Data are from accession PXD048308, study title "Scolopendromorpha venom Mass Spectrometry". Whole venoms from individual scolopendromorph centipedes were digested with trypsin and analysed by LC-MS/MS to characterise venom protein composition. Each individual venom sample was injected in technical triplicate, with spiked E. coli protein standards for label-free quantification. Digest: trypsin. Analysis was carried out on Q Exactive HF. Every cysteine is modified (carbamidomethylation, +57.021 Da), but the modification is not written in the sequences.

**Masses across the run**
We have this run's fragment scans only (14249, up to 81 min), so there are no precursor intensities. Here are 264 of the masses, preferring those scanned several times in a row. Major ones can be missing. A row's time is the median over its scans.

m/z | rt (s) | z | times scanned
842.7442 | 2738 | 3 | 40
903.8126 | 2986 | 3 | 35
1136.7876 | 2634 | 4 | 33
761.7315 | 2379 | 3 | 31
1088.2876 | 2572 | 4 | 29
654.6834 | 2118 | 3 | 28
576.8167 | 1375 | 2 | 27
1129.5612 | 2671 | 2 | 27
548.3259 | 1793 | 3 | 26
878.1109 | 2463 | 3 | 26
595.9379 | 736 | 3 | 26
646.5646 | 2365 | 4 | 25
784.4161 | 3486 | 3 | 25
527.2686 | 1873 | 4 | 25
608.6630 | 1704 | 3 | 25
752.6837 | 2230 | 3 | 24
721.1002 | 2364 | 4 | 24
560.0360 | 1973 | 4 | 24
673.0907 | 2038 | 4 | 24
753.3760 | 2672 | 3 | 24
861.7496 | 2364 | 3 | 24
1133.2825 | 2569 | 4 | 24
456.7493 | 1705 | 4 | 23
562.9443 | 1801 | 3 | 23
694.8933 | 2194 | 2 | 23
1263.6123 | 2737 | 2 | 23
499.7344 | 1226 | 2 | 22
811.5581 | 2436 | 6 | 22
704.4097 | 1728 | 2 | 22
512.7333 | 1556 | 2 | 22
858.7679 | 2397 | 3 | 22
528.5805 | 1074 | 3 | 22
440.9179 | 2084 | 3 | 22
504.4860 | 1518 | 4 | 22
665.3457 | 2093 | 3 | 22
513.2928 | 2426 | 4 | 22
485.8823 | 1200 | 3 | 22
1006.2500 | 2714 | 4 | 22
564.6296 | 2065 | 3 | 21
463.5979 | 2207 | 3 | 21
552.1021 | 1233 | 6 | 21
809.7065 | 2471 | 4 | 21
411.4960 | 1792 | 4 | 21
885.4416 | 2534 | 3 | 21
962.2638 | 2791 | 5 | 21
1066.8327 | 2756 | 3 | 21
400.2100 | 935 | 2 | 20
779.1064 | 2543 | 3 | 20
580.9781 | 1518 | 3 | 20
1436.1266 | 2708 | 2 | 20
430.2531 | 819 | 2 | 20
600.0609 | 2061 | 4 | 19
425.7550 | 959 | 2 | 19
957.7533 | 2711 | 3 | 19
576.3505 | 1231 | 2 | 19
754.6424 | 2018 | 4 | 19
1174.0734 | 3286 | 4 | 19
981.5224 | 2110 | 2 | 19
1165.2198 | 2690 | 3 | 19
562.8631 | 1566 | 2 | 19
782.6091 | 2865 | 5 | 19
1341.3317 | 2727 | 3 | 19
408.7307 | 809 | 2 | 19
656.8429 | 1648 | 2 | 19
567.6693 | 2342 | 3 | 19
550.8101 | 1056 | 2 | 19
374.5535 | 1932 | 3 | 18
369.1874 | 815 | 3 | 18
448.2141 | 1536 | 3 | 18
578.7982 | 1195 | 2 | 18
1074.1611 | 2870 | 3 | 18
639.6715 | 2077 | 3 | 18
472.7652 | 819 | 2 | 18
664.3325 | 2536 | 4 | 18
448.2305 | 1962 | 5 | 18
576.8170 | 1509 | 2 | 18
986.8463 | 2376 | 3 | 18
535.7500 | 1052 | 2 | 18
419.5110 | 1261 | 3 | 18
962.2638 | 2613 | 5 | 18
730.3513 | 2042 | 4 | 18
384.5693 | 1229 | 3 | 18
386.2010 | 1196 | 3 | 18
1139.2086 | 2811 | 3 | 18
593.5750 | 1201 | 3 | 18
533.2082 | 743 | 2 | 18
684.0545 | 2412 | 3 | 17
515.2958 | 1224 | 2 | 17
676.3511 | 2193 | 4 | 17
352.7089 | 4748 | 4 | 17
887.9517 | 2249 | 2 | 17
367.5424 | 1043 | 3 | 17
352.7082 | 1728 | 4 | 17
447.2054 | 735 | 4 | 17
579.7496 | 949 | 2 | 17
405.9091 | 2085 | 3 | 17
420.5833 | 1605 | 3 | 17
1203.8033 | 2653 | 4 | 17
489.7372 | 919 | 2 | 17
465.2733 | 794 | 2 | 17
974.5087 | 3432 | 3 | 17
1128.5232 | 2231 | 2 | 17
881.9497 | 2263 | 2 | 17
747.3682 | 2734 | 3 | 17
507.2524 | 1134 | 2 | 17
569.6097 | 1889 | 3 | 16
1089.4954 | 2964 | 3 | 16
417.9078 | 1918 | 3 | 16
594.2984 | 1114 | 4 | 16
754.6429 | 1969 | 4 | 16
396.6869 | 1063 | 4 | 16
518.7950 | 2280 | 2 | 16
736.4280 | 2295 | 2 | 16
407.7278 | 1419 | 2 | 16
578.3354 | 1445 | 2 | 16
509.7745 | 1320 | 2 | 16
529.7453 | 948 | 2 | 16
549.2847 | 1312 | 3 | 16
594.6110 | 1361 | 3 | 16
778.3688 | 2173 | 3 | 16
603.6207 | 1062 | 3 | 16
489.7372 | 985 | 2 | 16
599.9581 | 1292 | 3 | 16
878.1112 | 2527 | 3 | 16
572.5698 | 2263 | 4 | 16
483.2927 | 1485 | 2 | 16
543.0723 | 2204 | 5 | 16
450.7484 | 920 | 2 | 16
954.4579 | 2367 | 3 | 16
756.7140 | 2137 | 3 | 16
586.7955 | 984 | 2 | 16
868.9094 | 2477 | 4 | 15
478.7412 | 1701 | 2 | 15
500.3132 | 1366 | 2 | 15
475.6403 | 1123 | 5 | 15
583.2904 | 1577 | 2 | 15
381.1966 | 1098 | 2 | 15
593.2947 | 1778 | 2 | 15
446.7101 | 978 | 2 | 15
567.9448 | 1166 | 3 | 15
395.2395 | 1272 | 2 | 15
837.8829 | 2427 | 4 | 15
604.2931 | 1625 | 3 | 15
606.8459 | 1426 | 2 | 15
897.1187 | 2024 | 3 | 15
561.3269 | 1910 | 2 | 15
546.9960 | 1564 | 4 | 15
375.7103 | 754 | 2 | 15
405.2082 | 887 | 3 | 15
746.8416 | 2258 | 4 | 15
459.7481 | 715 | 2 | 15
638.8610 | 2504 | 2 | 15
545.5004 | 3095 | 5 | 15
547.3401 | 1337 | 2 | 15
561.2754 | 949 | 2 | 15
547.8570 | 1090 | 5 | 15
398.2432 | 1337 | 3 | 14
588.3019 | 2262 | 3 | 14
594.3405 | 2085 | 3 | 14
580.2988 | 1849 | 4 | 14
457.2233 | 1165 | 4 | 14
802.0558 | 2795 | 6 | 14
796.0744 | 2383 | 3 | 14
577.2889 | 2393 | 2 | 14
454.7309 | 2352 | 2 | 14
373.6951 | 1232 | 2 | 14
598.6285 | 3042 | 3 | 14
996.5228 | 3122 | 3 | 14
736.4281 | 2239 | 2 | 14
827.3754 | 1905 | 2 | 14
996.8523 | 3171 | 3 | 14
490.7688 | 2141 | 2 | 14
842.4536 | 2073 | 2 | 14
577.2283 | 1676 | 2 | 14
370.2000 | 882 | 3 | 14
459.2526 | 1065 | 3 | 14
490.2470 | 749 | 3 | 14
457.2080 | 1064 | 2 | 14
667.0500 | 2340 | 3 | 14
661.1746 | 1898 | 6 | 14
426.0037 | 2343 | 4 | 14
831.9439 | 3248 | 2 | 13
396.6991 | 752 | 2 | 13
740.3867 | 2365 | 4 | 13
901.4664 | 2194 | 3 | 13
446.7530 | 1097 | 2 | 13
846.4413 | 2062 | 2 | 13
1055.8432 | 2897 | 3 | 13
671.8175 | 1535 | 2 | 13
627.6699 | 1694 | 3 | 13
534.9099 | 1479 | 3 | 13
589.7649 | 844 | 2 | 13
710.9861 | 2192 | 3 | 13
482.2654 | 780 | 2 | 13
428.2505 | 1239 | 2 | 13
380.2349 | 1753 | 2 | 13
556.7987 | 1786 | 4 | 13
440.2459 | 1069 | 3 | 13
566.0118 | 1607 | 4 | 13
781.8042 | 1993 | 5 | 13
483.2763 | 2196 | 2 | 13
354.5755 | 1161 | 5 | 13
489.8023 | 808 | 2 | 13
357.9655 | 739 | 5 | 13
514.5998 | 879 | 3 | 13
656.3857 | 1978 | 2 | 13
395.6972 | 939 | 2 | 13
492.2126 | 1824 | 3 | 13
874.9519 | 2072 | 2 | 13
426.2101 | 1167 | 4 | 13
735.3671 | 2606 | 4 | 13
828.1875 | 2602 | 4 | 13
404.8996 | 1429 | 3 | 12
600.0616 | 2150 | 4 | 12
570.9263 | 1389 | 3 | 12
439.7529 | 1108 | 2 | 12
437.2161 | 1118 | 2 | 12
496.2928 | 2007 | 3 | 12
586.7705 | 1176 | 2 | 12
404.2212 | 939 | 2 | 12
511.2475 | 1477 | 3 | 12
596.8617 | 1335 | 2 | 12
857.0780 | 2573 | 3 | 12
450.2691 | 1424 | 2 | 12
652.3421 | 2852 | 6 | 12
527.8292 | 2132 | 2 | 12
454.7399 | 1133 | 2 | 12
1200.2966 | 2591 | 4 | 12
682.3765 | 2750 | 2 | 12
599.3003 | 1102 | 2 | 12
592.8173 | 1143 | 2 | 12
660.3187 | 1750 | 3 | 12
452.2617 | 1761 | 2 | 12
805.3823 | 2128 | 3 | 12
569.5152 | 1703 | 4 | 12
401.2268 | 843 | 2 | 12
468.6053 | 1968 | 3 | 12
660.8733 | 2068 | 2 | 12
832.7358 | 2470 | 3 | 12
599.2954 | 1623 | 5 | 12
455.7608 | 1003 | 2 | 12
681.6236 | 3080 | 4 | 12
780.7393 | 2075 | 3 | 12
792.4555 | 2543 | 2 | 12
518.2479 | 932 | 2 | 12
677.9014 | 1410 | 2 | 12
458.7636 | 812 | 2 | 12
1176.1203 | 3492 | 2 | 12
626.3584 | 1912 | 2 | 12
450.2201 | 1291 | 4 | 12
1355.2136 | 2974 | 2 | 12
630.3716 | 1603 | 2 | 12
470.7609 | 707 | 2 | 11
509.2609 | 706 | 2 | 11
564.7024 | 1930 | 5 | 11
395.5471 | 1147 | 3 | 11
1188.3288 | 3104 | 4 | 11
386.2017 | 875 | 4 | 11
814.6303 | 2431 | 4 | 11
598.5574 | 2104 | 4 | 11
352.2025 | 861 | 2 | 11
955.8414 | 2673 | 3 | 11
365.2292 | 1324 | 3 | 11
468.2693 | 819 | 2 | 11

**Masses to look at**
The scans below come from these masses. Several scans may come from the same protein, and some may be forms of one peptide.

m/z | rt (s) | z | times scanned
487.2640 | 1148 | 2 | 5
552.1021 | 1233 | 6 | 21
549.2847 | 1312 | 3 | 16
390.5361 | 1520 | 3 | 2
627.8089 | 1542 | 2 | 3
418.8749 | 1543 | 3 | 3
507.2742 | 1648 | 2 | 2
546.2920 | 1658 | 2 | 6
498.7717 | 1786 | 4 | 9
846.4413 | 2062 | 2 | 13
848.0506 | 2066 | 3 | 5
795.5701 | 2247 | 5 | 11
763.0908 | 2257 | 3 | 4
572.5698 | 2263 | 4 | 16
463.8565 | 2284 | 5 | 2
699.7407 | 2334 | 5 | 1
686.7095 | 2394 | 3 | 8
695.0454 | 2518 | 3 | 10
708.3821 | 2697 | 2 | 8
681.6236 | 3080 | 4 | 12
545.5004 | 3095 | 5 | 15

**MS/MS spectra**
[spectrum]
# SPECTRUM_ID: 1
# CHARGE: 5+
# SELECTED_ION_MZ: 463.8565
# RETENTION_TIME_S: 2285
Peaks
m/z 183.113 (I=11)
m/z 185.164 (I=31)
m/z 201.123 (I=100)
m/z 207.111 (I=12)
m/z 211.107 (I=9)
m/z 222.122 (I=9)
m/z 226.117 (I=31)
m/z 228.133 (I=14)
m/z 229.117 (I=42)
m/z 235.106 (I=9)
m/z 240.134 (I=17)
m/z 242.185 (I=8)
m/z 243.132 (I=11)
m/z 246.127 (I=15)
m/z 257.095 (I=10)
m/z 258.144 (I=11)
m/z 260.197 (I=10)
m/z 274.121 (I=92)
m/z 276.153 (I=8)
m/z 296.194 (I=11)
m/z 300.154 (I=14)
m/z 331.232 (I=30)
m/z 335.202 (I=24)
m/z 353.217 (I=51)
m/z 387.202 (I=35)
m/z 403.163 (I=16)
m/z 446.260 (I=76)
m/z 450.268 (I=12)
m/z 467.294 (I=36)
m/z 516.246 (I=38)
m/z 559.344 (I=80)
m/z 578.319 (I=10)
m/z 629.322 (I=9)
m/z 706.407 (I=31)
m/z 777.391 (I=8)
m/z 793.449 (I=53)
Assigned peaks: 246.127 a2 | 258.144 y2-H2O | 274.121 b2 | 276.153 y2 | 387.202 b3 | 403.163 int CLE | 516.246 b4 | 629.322 b5
Hits: {"ICLELDIVQEAIKKEEKEK": "90%"}

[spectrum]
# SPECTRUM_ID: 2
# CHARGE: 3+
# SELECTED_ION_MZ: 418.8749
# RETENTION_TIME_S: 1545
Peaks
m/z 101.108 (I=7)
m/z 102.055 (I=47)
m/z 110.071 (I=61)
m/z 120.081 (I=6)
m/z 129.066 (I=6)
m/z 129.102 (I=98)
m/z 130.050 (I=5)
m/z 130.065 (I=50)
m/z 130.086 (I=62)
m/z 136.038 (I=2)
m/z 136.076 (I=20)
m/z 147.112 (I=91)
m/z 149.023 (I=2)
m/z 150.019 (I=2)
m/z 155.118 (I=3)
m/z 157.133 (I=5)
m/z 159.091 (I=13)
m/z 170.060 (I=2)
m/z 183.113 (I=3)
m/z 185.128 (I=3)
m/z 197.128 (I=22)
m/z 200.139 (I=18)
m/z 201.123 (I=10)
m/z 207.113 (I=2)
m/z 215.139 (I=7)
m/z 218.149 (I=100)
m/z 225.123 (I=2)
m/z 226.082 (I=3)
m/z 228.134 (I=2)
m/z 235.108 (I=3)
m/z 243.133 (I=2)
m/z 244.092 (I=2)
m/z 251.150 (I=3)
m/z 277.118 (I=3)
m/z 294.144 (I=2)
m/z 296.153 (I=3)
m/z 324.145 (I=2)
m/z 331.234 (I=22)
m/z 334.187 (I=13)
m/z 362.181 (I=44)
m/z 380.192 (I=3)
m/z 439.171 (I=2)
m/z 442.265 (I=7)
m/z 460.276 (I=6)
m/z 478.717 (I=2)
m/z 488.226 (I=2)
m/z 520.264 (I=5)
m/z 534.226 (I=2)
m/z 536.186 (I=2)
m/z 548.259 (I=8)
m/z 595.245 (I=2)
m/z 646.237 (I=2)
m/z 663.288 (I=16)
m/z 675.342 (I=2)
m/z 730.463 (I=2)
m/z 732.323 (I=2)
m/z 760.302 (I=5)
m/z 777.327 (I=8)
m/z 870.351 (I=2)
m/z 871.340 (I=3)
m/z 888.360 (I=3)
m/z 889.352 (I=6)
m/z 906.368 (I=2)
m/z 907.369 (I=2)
Assigned peaks: 101.108 K immonium | 102.055 a1 | 110.071 H immonium | 129.102 y1-H2O | 130.086 y1-NH3 | 147.112 y1 | 157.133 int IA-CO | 159.091 W immonium | 185.128 int IA | 200.139 y2-H2O | 201.123 y2-NH3 | 215.139 a2 | 218.149 y2 | 225.123 b2-H2O | 226.082 int NE-H2O | 243.133 b2 | 244.092 int NE | 251.150 int LH | 324.145 int HW | 331.234 y3 | 362.181 b3-H2O | 380.192 b3 | 439.171 int HWD | 442.265 y4-H2O | 460.276 y4 | 548.259 b4-H2O | 663.288 b5-H2O | 777.327 b6-H2O | 906.368 b7-H2O
Hits: {"ELHWDNEIAK": "99%"}

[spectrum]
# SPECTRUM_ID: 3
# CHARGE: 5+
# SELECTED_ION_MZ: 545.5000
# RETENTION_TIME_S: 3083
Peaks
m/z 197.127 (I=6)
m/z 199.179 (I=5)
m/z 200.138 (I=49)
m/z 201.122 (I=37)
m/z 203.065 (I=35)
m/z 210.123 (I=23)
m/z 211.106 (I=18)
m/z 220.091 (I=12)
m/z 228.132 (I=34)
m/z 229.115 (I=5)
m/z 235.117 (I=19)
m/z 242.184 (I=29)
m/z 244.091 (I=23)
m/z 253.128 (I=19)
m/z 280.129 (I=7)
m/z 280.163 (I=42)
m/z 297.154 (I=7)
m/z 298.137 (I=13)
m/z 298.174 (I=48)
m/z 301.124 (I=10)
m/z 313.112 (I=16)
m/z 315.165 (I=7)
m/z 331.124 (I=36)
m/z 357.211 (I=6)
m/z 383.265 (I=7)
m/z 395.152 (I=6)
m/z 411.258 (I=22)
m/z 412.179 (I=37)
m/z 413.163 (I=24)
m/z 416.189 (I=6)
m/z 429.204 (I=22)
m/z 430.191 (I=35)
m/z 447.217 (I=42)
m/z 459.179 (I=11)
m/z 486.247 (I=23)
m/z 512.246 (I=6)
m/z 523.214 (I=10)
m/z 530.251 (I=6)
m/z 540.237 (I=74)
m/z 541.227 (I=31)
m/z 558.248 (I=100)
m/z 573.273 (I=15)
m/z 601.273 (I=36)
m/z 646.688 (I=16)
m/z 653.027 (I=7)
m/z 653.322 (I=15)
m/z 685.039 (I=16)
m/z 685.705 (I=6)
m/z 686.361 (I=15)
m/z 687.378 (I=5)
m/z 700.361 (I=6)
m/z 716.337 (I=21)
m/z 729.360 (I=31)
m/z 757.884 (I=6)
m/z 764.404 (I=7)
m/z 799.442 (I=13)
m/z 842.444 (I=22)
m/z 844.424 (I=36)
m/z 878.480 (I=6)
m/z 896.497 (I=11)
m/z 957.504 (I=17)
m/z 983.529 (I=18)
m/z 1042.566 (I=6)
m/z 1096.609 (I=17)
Assigned peaks: 200.138 a2 | 201.122 int SI | 203.065 int SD | 210.123 b2-H2O | 211.106 b2-NH3 | 228.132 b2 | 229.115 int DI | 235.117 y2-H2O | 242.184 int LK | 244.091 int DQ | 253.128 y2 | 280.163 int LPS-H2O | 297.154 b3-H2O | 298.137 b3-NH3 | 298.174 int LPS | 313.112 int SDQ-H2O | 315.165 b3 | 331.124 int SDQ | 357.211 int LKD | 411.258 int LPSI | 412.179 b4-H2O | 413.163 b4-NH3 | 416.189 y3 | 430.191 b4 | 530.251 a5 | 540.237 b5-H2O | 541.227 b5-NH3 | 558.248 b5 | 653.322 b6-H2O | 685.039 y18³⁺ | 716.337 y6 | 757.884 y13²⁺ | 844.424 y7 | 878.480 y15²⁺ | 957.504 y8
Hits: {"QVSDQLPSILKDIESIIKDGKYHP": "99%"}

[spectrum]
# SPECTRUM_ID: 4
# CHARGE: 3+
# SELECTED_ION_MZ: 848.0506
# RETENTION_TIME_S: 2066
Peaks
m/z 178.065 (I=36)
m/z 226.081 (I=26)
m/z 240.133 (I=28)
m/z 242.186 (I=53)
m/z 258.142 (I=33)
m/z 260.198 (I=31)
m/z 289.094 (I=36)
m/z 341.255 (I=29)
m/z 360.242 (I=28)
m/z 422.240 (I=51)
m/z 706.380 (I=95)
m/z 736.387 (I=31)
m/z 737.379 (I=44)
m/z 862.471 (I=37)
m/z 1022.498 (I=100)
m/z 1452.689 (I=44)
Assigned peaks: 242.186 int KL | 258.142 y2-NH3 | 289.094 b2 | 422.240 y3 | 706.380 y6 | 862.471 y8 | 1022.498 y9
Hits: {"CQKLDTCEEDQICGVGNLFQK": "90%"}

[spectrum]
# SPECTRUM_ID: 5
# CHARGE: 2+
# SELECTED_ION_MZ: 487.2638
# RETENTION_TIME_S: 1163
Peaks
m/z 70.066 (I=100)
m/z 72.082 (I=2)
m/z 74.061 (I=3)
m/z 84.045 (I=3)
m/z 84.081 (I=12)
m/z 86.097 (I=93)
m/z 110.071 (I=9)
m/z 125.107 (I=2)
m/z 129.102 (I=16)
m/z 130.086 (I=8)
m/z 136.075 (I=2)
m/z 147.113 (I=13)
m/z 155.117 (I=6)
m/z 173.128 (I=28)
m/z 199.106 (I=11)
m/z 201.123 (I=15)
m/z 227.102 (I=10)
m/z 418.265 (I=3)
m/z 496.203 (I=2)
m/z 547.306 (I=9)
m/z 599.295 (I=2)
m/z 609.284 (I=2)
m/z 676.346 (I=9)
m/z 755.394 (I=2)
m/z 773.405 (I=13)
Assigned peaks: 70.066 P immonium | 74.061 T immonium | 84.045 E-H2O immonium | 84.081 K-NH3 immonium | 86.097 L/I immonium | 129.102 y1-H2O | 130.086 y1-NH3 | 147.113 y1 | 173.128 a2 | 199.106 int PE-CO | 201.123 b2 | 227.102 int PE | 418.265 y4 | 547.306 y5 | 676.346 y6 | 755.394 y7-H2O | 773.405 y7
Hits: {"LSPEEGTLK": "99%"}

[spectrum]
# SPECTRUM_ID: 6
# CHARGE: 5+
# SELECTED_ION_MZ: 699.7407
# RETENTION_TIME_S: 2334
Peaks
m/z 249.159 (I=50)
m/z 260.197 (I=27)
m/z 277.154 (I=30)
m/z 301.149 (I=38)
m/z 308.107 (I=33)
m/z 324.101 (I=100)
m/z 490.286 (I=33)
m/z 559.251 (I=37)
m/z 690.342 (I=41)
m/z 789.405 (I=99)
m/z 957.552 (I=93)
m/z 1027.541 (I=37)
Assigned peaks: 249.159 int IY-CO | 260.197 y2 | 277.154 int IY | 301.149 int SNV | 308.107 int CF | 324.101 int YC | 490.286 y4 | 690.342 b6 | 789.405 b7 | 957.552 y8
Hits: {"IVEFSNVIYCFCPEHHVYENPEIKTEIK": "60%"}

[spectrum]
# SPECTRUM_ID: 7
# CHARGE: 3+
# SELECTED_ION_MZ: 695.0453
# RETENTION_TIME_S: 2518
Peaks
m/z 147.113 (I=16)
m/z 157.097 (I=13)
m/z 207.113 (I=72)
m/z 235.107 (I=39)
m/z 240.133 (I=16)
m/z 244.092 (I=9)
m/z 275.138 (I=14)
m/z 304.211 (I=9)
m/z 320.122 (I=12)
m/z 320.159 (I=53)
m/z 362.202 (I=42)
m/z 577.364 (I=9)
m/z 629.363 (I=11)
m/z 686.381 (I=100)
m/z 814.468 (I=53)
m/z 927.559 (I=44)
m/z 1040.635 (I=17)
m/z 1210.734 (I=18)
Assigned peaks: 147.113 y1 | 157.097 b2 | 207.113 int YA-CO | 235.107 int YA | 244.092 int AGD | 320.122 int GDF | 320.159 b3 | 362.202 y4 | 577.364 y12²⁺ | 629.363 y7 | 686.381 y8 | 814.468 y9 | 927.559 y10 | 1040.635 y11 | 1210.734 y13
Hits: {"GVYAGDFYGLLIKGPAVSGAK": "99%"}

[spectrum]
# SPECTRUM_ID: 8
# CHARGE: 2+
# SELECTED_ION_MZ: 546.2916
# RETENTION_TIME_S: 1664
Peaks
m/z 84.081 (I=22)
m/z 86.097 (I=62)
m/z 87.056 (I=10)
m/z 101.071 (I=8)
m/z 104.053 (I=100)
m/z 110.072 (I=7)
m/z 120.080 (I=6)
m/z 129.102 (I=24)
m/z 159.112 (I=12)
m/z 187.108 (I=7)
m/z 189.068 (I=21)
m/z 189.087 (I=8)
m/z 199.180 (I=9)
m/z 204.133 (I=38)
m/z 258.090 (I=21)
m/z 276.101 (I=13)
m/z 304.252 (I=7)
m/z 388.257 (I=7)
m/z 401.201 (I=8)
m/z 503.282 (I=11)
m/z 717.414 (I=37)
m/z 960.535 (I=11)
Assigned peaks: 84.081 K-NH3 immonium | 86.097 L/I immonium | 104.053 M immonium | 129.102 y1-H2O | 187.108 y2-NH3 | 189.068 b2 | 204.133 y2 | 258.090 b3-H2O | 276.101 b3 | 388.257 y4 | 401.201 int TIDA | 503.282 y5 | 717.414 y7 | 960.535 y10
Hits: {"MGSVTIDAIGK": "99%"}

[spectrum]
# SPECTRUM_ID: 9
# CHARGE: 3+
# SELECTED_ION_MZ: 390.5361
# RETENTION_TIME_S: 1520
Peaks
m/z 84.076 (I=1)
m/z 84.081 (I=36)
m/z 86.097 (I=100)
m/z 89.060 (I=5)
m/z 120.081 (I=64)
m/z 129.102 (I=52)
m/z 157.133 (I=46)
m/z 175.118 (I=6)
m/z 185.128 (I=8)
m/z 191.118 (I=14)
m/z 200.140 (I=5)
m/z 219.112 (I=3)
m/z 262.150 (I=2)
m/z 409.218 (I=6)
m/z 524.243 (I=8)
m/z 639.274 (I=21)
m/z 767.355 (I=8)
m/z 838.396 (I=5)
Assigned peaks: 84.081 K-NH3 immonium | 86.097 L/I immonium | 120.081 F immonium | 157.133 a2 | 175.118 y1 | 185.128 b2 | 191.118 int FA-CO | 200.140 int AK | 219.112 int FA | 262.150 y2 | 409.218 y3 | 524.243 y4 | 639.274 y5 | 767.355 y6 | 838.396 y7
Hits: {"ALFAKDDFSR": "99%"}

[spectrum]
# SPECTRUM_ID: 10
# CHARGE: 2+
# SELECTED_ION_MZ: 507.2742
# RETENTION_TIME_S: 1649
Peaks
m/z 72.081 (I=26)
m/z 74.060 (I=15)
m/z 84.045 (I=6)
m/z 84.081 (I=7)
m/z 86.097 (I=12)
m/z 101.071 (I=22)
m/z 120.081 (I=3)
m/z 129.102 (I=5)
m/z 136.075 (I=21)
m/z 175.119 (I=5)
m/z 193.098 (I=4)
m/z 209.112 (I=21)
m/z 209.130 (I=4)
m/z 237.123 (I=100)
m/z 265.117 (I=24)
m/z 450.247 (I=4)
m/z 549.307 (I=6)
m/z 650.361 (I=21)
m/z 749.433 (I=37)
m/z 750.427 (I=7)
Assigned peaks: 72.081 V immonium | 74.060 a1 | 84.045 Q-NH3 immonium | 101.071 Q immonium | 120.081 F immonium | 136.075 Y immonium | 175.119 y1 | 237.123 a2 | 265.117 b2 | 450.247 y3 | 549.307 y4 | 650.361 y5 | 749.433 y6
Hits: {"TYVTVQFR": "99%"}

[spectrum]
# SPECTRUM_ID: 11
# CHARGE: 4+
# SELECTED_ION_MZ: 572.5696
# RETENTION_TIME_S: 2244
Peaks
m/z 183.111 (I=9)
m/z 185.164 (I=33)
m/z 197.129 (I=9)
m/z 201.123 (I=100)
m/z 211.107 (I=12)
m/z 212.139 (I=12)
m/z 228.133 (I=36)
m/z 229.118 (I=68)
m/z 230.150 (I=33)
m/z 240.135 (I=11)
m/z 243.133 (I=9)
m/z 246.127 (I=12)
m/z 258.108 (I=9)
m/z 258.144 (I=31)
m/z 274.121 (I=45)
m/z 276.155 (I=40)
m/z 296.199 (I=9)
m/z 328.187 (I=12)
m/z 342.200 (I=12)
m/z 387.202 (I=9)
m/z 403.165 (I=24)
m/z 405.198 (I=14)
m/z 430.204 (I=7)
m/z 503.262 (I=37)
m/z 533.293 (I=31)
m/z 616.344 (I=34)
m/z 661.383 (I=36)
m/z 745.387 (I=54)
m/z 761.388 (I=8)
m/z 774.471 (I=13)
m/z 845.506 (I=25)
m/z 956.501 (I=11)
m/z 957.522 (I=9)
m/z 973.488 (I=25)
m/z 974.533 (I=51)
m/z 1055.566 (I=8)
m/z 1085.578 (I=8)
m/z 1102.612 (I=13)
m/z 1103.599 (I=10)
Assigned peaks: 201.123 int LD-CO | 212.139 b2-H2O | 228.133 int VQ | 229.118 int LD | 230.150 b2 | 243.133 b4-H2O²⁺ | 246.127 int IC-CO | 258.108 int QE | 258.144 y2-H2O | 274.121 int IC | 276.155 y2 | 328.187 int DIV | 342.200 int LDI | 387.202 int ICL | 403.165 int CLE | 405.198 y3 | 503.262 b4 | 533.293 y4 | 616.344 b5 | 661.383 y5 | 745.387 b6 | 774.471 y6 | 845.506 y7 | 957.522 y8-NH3 | 973.488 b8 | 974.533 y8 | 1085.578 y9-NH3 | 1102.612 y9
Hits: {"TKICLELDIVQEAIKKEEK": "99%"}

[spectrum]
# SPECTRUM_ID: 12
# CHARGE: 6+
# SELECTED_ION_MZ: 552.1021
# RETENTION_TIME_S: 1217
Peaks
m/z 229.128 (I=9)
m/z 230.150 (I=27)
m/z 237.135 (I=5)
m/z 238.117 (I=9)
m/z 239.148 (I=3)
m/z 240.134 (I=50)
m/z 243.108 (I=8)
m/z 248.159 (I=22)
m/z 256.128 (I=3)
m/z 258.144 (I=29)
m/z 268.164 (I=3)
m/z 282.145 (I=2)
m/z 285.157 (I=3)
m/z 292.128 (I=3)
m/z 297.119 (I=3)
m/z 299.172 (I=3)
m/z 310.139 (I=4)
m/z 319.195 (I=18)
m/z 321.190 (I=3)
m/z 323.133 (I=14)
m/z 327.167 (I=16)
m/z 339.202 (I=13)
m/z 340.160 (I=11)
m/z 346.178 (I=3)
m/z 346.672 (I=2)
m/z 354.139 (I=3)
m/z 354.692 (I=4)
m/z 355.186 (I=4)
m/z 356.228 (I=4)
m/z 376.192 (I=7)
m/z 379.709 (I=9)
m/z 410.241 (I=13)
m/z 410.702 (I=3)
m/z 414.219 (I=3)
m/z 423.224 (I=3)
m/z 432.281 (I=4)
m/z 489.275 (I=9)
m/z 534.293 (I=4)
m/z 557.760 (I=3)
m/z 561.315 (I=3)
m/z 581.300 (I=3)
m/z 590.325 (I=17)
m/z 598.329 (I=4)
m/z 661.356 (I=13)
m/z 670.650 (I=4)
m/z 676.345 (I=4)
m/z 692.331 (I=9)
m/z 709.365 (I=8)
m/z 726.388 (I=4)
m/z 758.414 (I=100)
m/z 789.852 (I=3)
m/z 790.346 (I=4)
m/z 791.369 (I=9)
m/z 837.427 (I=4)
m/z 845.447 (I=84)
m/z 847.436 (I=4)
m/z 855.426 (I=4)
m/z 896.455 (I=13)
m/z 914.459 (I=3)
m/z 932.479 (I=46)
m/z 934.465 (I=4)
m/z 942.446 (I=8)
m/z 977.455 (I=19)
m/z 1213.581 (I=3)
Assigned peaks: 238.117 int ASP-H2O | 256.128 int ASP | 327.167 int AASP | 379.709 y7²⁺ | 414.219 y8-H2O²⁺ | 423.224 y8²⁺ | 489.275 y4 | 590.325 y5 | 661.356 y6 | 758.414 y7 | 845.447 y8
Hits: {"KHRDLDTWYKEQSAAM(ox)SQEAASPATVQSR": "55%"}

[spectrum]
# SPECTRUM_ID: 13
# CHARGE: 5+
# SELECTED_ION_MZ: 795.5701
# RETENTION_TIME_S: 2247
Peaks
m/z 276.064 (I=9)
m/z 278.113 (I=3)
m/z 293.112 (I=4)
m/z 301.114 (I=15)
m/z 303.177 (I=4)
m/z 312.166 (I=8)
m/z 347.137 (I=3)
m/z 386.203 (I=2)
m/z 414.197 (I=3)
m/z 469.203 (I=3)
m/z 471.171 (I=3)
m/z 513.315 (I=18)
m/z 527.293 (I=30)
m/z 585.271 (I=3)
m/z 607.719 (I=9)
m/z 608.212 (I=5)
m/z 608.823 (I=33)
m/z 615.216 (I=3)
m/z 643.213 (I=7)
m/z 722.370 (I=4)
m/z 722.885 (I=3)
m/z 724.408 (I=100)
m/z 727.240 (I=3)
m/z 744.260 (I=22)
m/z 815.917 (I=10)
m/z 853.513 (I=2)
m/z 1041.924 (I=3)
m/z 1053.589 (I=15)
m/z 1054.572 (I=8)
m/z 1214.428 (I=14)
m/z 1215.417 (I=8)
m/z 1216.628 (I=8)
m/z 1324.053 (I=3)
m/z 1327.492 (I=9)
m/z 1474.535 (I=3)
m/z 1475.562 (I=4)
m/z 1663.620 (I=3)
Assigned peaks: 276.064 b2 | 278.113 int YGG | 293.112 int YE | 301.114 int GEN | 303.177 y2 | 414.197 int GENL | 469.203 int TEHT | 471.171 int PEED | 513.315 y4 | 527.293 y10²⁺ | 607.719 b10²⁺ | 608.823 y11²⁺ | 615.216 a5 | 643.213 b5 | 724.408 y6 | 744.260 b6 | 1041.924 b17²⁺ | 1053.589 y10 | 1214.428 b10 | 1216.628 y11 | 1327.492 b11
Hits: {"CDTEHTPEEDLFTSKYEYVGENLYGGSKPNPLQR": "90%"}

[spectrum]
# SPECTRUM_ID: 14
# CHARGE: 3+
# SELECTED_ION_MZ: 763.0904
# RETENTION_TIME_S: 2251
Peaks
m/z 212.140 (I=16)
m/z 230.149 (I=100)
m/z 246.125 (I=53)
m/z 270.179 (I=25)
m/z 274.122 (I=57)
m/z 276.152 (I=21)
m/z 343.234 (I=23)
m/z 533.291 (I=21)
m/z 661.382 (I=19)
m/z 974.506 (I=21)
Same neutral mass as scan 11, at another charge and at about the same time. Shared peaks include scan 11's b2, y2, y4 and y5.
Assigned peaks: 212.140 b2-H2O | 230.149 b2 | 246.125 int IC-CO | 274.122 int IC | 276.152 y2 | 343.234 b3 | 533.291 y4 | 661.382 y5
Hits: {"TKICLELDIVQEAIKKEEK": "90%"}

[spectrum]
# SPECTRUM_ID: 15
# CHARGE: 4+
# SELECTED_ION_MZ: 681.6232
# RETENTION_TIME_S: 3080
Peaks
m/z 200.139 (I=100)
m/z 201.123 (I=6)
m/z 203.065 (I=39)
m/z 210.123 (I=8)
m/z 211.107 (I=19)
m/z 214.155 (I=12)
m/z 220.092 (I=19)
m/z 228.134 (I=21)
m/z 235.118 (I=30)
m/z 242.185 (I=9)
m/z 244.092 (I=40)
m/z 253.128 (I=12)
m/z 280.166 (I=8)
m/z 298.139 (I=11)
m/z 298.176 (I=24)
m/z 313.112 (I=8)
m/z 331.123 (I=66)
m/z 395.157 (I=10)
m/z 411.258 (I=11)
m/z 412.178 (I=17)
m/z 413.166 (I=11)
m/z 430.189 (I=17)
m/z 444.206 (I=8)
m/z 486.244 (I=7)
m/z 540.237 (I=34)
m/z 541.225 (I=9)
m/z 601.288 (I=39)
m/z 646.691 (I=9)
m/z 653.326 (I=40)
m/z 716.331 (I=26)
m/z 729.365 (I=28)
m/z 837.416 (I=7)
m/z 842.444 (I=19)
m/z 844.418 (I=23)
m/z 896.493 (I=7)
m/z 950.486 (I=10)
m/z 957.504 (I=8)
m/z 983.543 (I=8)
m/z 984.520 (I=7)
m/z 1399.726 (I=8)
The same neutral mass as scan 3, at another charge and at about the same time. Recurring here: that scan's b2, b4, y2, y6, y7 and y8.
Assigned peaks: 200.139 a2 | 201.123 int SI | 203.065 int SD | 210.123 b2-H2O | 211.107 b2-NH3 | 228.134 b2 | 235.118 y2-H2O | 242.185 int LK | 244.092 int DQ | 253.128 y2 | 298.139 b3-NH3 | 298.176 int LPS | 313.112 int SDQ-H2O | 331.123 int SDQ | 411.258 int LPSI | 412.178 b4-H2O | 413.166 b4-NH3 | 430.189 b4 | 444.206 int SDQL | 486.244 int GKYH | 540.237 b5-H2O | 541.225 b5-NH3 | 653.326 b6-H2O | 716.331 y6 | 837.416 b8-H2O | 844.418 y7 | 950.486 b9-H2O | 957.504 y8 | 1399.726 y12
Hits: {"QVSDQLPSILKDIESIIKDGKYHP": "90%"}

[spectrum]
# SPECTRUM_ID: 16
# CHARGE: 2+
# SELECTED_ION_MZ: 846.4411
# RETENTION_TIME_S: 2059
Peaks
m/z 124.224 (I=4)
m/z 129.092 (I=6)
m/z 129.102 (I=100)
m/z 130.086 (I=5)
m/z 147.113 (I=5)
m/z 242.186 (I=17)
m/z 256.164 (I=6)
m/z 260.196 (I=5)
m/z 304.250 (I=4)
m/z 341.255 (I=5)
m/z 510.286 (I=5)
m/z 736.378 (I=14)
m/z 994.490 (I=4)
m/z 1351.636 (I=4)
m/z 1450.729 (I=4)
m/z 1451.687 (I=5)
Assigned peaks: 129.102 y1-H2O | 130.086 y1-NH3 | 147.113 y1 | 242.186 b2 | 260.196 y2 | 341.255 b3 | 510.286 y4 | 736.378 y6 | 994.490 y8 | 1351.636 y11
Hits: {"LKVEDLEEPESYLK": "99%"}

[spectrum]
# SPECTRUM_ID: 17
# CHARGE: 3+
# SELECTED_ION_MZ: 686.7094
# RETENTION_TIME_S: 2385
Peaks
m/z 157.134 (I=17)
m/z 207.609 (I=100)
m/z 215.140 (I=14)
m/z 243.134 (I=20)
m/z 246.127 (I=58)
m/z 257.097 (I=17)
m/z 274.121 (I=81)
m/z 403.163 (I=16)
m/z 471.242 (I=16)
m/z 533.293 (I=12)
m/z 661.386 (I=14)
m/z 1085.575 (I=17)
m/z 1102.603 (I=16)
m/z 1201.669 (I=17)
Compared with scan 11, the neutral mass is about 229.14 Da lighter. The peaks in common include that scan's y4, y5 and y9. Moved by the same mass: that scan's b4 to 274.121 (b2 here).
Assigned peaks: 215.140 int LE-CO | 243.134 int LE | 246.127 a2 | 274.121 b2 | 403.163 int CLE | 471.242 int LELD | 533.293 y4 | 661.386 y5 | 1085.575 y9-NH3 | 1102.603 y9 | 1201.669 y10
Hits: {"ICLELDIVQEAIKKEEK": "90%"}

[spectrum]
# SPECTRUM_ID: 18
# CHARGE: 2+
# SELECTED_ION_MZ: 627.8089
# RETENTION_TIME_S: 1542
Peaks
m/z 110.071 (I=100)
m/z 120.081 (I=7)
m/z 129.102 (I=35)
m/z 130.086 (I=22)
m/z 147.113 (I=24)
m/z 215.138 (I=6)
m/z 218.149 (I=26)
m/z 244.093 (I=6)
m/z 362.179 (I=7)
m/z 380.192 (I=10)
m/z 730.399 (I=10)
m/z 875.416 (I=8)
The same neutral mass as scan 2, in a different charge state and at about the same time. The peaks in common include scan 2's b3, y1 and y2.
Assigned peaks: 110.071 H immonium | 129.102 y1-H2O | 130.086 y1-NH3 | 147.113 y1 | 215.138 a2 | 218.149 y2 | 244.093 int NE | 362.179 b3-H2O | 380.192 b3 | 875.416 y7
Hits: {"ELHWDNEIAK": "90%"}

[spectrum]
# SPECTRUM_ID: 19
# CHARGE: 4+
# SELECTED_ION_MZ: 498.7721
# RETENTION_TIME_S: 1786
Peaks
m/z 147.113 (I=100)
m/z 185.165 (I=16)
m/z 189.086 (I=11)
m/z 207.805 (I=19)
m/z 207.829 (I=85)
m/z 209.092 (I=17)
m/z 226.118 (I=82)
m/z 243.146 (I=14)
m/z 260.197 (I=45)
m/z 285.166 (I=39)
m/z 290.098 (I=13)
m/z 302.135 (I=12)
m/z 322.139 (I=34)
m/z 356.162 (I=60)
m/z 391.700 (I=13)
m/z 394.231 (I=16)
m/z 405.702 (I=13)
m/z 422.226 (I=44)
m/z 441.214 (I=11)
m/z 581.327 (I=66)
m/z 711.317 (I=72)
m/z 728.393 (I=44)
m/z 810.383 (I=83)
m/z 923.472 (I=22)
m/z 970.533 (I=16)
Assigned peaks: 147.113 y1 | 243.146 int NK | 260.197 y2 | 285.166 b2 | 290.098 int SSD | 302.135 int SDV | 322.139 int TGY | 356.162 b6²⁺ | 394.231 a3 | 422.226 b3 | 581.327 y5 | 711.317 b6 | 728.393 y6 | 810.383 b7 | 923.472 b8 | 970.533 y8
Hits: {"RQHSSDVIVNKFTGYLK": "99%"}

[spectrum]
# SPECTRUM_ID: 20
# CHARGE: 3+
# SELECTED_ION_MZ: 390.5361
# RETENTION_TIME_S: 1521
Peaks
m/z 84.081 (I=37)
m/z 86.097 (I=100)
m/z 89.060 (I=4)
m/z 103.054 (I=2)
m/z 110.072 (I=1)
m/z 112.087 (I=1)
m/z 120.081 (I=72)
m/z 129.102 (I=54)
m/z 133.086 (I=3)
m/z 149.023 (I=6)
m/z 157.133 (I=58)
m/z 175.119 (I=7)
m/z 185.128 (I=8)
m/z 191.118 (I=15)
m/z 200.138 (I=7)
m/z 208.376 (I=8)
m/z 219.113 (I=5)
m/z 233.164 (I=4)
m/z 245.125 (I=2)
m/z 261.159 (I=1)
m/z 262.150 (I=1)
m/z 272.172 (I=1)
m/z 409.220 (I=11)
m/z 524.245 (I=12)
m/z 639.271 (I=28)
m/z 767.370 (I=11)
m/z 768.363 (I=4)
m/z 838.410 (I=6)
Same precursor as scan 9 and at about the same time. Shared peaks include scan 9's b2, y1, y2, y3, y4, y5, y6 and y7.
Assigned peaks: 84.081 K-NH3 immonium | 86.097 L/I immonium | 112.087 R-NH3 immonium | 120.081 F immonium | 157.133 a2 | 175.119 y1 | 185.128 b2 | 191.118 int FA-CO | 200.138 int AK | 219.113 int FA | 233.164 int LF-CO | 245.125 y2-NH3 | 261.159 int LF | 262.150 y2 | 409.220 y3 | 524.245 y4 | 639.271 y5 | 767.370 y6 | 838.410 y7
Hits: {"ALFAKDDFSR": "99%"}

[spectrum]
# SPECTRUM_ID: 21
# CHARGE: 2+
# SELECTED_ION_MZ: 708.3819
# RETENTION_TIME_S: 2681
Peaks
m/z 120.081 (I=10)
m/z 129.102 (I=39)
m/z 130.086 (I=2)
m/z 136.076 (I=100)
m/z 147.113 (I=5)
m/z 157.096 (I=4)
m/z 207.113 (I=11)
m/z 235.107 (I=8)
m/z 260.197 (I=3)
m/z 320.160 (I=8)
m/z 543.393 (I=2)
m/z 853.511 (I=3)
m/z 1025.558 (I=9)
Against scan 7, this peptide measures about 667.36 Da lighter. Recurring here: scan 7's b2, b3 and y1. Shifted by that mass: that scan's y10 to 260.197 (y2 here).
Assigned peaks: 120.081 F immonium | 129.102 a2 | 130.086 y1-NH3 | 136.076 Y immonium | 147.113 y1 | 157.096 b2 | 207.113 int YA-CO | 235.107 int YA | 260.197 y2 | 320.160 b3 | 543.393 y5 | 853.511 y7 | 1025.558 y9
Hits: {"GVYAGDFYGLLIK": "99%"}

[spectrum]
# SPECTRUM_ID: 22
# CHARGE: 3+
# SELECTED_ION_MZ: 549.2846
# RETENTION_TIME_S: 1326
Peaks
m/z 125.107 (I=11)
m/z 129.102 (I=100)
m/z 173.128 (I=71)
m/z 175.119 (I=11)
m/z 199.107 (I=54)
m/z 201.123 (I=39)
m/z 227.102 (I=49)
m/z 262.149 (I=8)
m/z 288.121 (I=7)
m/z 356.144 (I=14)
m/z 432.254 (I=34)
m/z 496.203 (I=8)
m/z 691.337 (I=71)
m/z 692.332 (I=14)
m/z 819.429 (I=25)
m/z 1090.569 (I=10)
Against scan 5, the neutral mass is about 672.32 Da heavier. The peaks in common include that scan's b2. Moved by the same mass: that scan's y1 to 819.429 (y8 here), y4 to 1090.569 (y11 here).
Assigned peaks: 173.128 a2 | 175.119 y1 | 199.107 int PE-CO | 201.123 b2 | 227.102 int PE | 262.149 y2 | 356.144 int PEE | 432.254 y4 | 691.337 y7 | 819.429 y8 | 1090.569 y11
Hits: {"LSPEEGTLKGSDGISR": "90%"}

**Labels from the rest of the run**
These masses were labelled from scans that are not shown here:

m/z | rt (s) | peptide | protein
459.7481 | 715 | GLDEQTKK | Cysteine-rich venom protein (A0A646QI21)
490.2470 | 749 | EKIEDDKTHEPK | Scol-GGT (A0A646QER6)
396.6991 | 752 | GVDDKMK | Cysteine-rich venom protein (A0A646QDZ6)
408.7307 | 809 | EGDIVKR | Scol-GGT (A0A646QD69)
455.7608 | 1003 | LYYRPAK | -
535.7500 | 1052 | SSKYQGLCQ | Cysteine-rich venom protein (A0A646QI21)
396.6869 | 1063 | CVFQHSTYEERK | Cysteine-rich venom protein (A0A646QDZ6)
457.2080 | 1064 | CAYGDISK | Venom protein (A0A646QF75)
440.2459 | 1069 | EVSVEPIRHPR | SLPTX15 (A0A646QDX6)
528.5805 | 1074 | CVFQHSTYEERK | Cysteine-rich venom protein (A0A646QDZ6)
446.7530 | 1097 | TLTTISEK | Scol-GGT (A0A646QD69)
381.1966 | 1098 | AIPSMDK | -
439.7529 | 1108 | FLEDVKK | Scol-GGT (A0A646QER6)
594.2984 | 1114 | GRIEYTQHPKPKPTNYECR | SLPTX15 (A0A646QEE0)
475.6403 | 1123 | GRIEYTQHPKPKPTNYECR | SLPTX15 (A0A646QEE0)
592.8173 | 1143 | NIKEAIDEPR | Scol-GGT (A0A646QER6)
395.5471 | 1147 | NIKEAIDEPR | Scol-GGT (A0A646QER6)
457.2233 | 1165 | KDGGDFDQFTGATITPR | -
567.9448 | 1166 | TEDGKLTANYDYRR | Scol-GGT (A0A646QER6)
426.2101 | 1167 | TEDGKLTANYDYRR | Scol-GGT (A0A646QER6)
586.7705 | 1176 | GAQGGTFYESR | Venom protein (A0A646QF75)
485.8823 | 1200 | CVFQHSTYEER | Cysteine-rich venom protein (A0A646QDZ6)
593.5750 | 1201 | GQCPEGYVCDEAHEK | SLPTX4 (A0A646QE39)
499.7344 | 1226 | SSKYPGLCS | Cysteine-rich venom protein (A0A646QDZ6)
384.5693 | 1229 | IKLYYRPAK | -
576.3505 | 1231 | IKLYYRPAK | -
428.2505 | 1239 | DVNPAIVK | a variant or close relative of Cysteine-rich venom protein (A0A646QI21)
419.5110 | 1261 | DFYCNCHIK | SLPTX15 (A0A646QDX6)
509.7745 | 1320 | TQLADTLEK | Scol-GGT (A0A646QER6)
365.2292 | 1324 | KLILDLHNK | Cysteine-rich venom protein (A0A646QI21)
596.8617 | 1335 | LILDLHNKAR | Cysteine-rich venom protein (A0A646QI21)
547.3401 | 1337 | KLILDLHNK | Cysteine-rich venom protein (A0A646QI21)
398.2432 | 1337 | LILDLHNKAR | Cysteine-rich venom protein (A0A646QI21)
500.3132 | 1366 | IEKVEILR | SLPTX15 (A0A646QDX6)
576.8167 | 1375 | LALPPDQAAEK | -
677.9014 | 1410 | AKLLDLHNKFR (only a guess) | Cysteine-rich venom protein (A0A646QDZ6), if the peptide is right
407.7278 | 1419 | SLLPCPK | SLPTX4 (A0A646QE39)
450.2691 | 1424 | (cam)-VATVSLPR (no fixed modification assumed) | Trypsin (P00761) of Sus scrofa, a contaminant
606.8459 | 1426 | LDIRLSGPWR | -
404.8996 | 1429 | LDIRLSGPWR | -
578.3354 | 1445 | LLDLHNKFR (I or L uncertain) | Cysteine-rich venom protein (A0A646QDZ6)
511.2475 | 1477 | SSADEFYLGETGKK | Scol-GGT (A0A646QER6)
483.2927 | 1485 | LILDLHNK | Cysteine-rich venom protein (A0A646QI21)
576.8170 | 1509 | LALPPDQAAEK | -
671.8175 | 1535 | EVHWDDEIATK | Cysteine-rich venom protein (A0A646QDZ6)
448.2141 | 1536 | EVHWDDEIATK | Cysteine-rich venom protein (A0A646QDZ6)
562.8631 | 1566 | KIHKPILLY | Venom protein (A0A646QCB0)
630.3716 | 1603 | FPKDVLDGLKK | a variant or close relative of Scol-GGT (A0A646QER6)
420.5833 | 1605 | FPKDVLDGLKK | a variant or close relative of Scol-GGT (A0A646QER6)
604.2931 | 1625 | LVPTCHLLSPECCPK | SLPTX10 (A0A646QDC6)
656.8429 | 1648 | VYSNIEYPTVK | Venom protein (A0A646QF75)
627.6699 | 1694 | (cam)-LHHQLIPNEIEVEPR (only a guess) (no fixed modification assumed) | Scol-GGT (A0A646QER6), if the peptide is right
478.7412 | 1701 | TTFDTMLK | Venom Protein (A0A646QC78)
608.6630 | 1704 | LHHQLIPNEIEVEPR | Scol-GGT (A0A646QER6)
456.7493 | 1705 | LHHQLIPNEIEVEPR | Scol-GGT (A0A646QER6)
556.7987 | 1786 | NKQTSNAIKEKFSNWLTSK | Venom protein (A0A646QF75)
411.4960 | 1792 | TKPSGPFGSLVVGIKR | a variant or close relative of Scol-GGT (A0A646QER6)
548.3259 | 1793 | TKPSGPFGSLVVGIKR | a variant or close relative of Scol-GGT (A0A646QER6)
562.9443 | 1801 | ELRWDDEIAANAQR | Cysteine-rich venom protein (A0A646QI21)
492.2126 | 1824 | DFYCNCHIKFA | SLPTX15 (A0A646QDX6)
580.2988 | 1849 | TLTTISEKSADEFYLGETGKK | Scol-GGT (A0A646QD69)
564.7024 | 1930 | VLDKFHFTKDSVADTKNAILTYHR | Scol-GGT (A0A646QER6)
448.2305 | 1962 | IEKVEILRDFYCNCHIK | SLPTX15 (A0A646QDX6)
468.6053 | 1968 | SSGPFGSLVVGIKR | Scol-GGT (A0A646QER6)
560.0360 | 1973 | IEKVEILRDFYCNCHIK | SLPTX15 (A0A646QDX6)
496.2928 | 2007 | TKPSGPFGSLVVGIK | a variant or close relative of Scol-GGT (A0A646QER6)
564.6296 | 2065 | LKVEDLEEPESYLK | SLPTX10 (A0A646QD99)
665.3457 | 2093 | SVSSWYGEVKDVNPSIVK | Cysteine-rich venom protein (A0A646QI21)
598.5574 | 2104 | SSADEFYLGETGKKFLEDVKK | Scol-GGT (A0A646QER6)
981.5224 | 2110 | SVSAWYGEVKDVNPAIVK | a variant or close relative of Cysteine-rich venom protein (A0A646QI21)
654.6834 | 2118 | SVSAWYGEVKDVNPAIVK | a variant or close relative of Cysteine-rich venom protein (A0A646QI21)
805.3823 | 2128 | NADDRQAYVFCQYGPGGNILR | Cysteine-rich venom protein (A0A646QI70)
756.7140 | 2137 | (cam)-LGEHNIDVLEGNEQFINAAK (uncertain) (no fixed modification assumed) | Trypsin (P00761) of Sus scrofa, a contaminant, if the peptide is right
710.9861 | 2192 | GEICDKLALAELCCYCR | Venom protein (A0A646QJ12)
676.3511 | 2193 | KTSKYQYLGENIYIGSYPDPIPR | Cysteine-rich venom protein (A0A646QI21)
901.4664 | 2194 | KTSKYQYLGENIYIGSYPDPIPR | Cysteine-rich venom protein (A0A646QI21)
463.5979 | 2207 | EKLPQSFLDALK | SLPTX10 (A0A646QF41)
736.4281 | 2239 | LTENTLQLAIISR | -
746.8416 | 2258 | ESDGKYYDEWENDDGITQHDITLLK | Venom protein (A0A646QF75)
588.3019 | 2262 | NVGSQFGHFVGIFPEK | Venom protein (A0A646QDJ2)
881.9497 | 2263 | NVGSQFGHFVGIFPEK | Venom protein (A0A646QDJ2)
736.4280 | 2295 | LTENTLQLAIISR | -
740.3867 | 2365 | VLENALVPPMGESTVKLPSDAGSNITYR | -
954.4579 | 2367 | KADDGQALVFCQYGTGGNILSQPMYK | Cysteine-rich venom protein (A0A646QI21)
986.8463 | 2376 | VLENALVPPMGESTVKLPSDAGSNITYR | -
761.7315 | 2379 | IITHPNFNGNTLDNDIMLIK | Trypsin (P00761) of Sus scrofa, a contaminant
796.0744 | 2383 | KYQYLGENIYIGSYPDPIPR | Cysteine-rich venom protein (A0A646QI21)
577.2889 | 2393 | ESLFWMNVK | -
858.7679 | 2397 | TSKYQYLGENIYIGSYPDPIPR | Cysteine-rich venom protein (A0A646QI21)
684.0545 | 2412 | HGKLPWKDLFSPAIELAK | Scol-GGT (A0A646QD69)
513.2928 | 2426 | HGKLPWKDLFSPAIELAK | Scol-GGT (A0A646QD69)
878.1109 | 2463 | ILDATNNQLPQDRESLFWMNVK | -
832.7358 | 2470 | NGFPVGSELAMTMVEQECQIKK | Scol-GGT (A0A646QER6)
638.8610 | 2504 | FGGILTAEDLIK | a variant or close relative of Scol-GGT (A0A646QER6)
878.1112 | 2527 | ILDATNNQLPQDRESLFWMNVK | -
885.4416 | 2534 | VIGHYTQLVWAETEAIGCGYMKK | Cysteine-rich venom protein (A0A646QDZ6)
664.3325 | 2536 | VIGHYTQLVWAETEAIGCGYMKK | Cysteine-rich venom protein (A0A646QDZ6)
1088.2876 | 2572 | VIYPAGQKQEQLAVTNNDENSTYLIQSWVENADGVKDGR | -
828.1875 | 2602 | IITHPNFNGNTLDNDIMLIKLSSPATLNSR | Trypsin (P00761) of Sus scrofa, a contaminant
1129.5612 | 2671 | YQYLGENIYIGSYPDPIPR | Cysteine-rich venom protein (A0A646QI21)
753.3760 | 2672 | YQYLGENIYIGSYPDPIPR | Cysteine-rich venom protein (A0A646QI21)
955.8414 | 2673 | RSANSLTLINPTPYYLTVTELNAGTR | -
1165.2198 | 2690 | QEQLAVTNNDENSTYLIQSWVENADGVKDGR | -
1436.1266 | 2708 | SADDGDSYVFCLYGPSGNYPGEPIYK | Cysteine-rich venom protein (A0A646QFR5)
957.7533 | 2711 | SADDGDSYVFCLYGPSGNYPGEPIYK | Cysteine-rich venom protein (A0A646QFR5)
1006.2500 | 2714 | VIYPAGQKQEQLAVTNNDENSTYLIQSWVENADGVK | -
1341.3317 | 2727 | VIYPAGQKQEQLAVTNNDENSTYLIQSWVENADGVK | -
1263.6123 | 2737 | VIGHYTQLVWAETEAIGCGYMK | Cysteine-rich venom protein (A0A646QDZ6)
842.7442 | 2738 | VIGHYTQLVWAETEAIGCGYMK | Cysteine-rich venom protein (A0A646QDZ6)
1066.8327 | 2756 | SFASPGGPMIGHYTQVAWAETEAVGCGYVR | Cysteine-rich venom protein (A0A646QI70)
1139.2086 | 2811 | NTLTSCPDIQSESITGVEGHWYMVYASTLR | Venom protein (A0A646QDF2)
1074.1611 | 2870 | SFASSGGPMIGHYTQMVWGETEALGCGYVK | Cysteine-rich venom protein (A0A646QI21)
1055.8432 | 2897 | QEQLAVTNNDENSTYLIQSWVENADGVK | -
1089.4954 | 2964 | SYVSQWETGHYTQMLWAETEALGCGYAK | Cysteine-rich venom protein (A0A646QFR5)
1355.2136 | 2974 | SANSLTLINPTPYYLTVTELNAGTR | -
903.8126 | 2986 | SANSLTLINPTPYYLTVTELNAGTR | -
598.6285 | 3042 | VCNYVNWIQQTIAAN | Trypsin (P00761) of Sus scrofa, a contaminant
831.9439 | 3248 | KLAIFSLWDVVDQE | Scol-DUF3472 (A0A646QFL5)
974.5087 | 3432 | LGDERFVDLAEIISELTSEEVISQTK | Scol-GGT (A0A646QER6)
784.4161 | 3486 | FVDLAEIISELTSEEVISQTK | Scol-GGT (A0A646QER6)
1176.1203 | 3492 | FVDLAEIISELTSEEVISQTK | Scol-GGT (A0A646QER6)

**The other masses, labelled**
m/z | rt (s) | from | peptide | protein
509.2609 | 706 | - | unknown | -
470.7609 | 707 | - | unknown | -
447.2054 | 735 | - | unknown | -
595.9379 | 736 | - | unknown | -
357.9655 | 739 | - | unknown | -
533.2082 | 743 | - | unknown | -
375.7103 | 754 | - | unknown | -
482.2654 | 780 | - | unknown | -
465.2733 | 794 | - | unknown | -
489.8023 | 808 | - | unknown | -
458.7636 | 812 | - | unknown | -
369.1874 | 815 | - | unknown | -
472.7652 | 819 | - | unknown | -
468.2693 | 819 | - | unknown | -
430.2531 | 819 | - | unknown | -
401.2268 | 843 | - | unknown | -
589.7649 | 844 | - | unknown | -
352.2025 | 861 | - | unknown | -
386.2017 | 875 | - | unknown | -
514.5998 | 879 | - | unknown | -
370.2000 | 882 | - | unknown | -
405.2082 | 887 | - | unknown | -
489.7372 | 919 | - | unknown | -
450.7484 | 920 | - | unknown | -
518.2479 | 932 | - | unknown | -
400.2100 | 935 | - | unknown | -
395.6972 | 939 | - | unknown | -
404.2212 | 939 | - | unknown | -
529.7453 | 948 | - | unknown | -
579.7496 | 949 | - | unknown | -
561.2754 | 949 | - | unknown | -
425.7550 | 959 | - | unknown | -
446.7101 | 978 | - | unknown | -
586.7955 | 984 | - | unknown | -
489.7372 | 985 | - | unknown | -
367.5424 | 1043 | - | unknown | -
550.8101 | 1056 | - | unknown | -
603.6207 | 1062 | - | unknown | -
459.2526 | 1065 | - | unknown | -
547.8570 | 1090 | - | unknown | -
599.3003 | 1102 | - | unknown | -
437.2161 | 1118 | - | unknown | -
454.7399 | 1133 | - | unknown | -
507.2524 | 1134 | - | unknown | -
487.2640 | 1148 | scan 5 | LSPEEGTLK | Scol-DUF3472 (A0A646QFL5)
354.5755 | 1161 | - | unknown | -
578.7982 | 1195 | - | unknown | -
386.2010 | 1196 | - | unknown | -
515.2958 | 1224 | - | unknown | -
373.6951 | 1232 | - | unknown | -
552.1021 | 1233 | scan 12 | KHRDLDTWYKEQSAAM(ox)SQEAASPATVQSR (uncertain) | -
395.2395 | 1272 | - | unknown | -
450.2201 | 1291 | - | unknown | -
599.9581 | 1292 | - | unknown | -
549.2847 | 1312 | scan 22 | LSPEEGTLKGSDGISR | Scol-DUF3472 (A0A646QFL5)
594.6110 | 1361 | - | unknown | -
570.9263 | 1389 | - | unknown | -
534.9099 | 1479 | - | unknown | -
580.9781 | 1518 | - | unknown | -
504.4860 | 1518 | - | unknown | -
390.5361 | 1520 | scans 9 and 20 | ALFAKDDFSR | SLPTX4 (A0A646QE39)
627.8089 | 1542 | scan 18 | ELHWDNEIAK | Cysteine-rich venom protein (A0A646QGS6)
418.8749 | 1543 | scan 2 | ELHWDNEIAK | Cysteine-rich venom protein (A0A646QGS6)
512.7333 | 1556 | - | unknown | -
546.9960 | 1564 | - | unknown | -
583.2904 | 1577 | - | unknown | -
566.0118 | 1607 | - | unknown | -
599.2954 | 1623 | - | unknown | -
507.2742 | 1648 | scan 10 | TYVTVQFR | SLPTX11 (A0A646QFD0)
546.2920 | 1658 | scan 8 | MGSVTIDAIGK | Scol-DUF3472 (A0A646QFL5)
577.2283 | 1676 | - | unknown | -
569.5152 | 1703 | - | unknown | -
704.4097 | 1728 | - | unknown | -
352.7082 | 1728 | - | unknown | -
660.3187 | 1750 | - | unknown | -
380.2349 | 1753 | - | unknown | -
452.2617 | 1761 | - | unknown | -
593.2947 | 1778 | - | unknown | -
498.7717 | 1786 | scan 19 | RQHSSDVIVNKFTGYLK | Venom protein (A0A646QDJ2)
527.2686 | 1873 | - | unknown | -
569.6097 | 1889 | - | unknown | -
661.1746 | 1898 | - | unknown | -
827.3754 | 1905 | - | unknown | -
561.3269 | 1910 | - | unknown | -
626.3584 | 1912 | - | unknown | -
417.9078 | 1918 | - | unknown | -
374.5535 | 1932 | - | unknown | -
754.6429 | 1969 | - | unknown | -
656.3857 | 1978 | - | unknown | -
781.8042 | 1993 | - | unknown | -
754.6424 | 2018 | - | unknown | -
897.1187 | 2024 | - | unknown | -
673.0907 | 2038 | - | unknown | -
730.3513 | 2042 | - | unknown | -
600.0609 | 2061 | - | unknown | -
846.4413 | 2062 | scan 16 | LKVEDLEEPESYLK | SLPTX10 (A0A646QD99)
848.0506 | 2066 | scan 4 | CQKLDTCEEDQICGVGNLFQK | SLPTX11 (A0A646QE15)
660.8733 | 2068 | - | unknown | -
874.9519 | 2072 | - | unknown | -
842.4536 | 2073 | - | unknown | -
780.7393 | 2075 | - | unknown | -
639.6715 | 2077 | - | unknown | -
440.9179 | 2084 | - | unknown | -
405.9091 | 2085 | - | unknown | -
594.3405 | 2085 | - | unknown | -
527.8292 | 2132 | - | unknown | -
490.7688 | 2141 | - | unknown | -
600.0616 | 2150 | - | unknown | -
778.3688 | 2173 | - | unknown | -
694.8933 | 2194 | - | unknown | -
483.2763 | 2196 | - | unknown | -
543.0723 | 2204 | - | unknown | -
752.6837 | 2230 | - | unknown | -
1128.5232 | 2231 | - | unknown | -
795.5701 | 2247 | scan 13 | CDTEHTPEEDLFTSKYEYVGENLYGGSKPNPLQR | Cysteine-rich venom protein (A0A646QGS6)
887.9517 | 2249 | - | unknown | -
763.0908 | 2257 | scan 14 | TKICLELDIVQEAIKKEEK | SLPTX10 (A0A646QD99)
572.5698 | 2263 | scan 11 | TKICLELDIVQEAIKKEEK | SLPTX10 (A0A646QD99)
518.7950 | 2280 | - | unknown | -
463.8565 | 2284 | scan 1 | ICLELDIVQEAIKKEEKEK | SLPTX10 (A0A646QD99)
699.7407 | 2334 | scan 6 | IVEFSNVIYCFCPEHHVYENPEIKTEIK (uncertain) | SLPTX11 (A0A646QE15), if the peptide is right
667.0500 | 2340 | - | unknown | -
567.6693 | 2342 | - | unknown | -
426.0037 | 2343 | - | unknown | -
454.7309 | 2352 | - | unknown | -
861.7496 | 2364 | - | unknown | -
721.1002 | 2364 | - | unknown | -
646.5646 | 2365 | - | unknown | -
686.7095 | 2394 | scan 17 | ICLELDIVQEAIKKEEK | SLPTX10 (A0A646QD99)
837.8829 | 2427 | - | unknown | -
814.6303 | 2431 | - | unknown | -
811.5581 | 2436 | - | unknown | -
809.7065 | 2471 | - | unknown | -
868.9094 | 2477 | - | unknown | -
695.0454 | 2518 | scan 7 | GVYAGDFYGLLIKGPAVSGAK | Scol-DUF3472 (A0A646QFL5)
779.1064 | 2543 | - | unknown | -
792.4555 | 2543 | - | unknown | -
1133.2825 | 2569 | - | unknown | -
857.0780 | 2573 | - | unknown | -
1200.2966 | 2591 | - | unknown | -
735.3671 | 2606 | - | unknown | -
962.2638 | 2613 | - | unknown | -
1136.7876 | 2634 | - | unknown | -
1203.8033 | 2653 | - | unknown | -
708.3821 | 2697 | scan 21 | GVYAGDFYGLLIK | Scol-DUF3472 (A0A646QFL5)
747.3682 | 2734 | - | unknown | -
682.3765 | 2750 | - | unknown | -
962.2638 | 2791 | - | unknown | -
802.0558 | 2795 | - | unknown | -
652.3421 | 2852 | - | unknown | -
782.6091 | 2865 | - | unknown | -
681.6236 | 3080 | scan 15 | QVSDQLPSILKDIESIIKDGKYHP | Scol-DUF3472 (A0A646QFL5)
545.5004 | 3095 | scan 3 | QVSDQLPSILKDIESIIKDGKYHP | Scol-DUF3472 (A0A646QFL5)
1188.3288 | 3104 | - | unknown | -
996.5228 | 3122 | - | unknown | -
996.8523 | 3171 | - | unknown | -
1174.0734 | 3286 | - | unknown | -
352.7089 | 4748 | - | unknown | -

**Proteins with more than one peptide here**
- Scans 1, 11, 14, 16 and 17: 4 peptides of SLPTX10 (A0A646QD99, Hemiscolopendra marginata). These scans cover residues 24-37 and 83-103 of its 115 residues.
- Scans 2, 13 and 18: 2 peptides of Cysteine-rich venom protein (A0A646QGS6, Hemiscolopendra marginata). These scans cover residues 66-75 and 84-117 of its 210 residues.
- Scans 3, 5, 7, 8, 15, 21 and 22: 6 peptides of Scol-DUF3472 (A0A646QFL5, Hemiscolopendra marginata). These scans cover residues 37-52, 129-139, 151-171 and 411-434 of its 434 residues.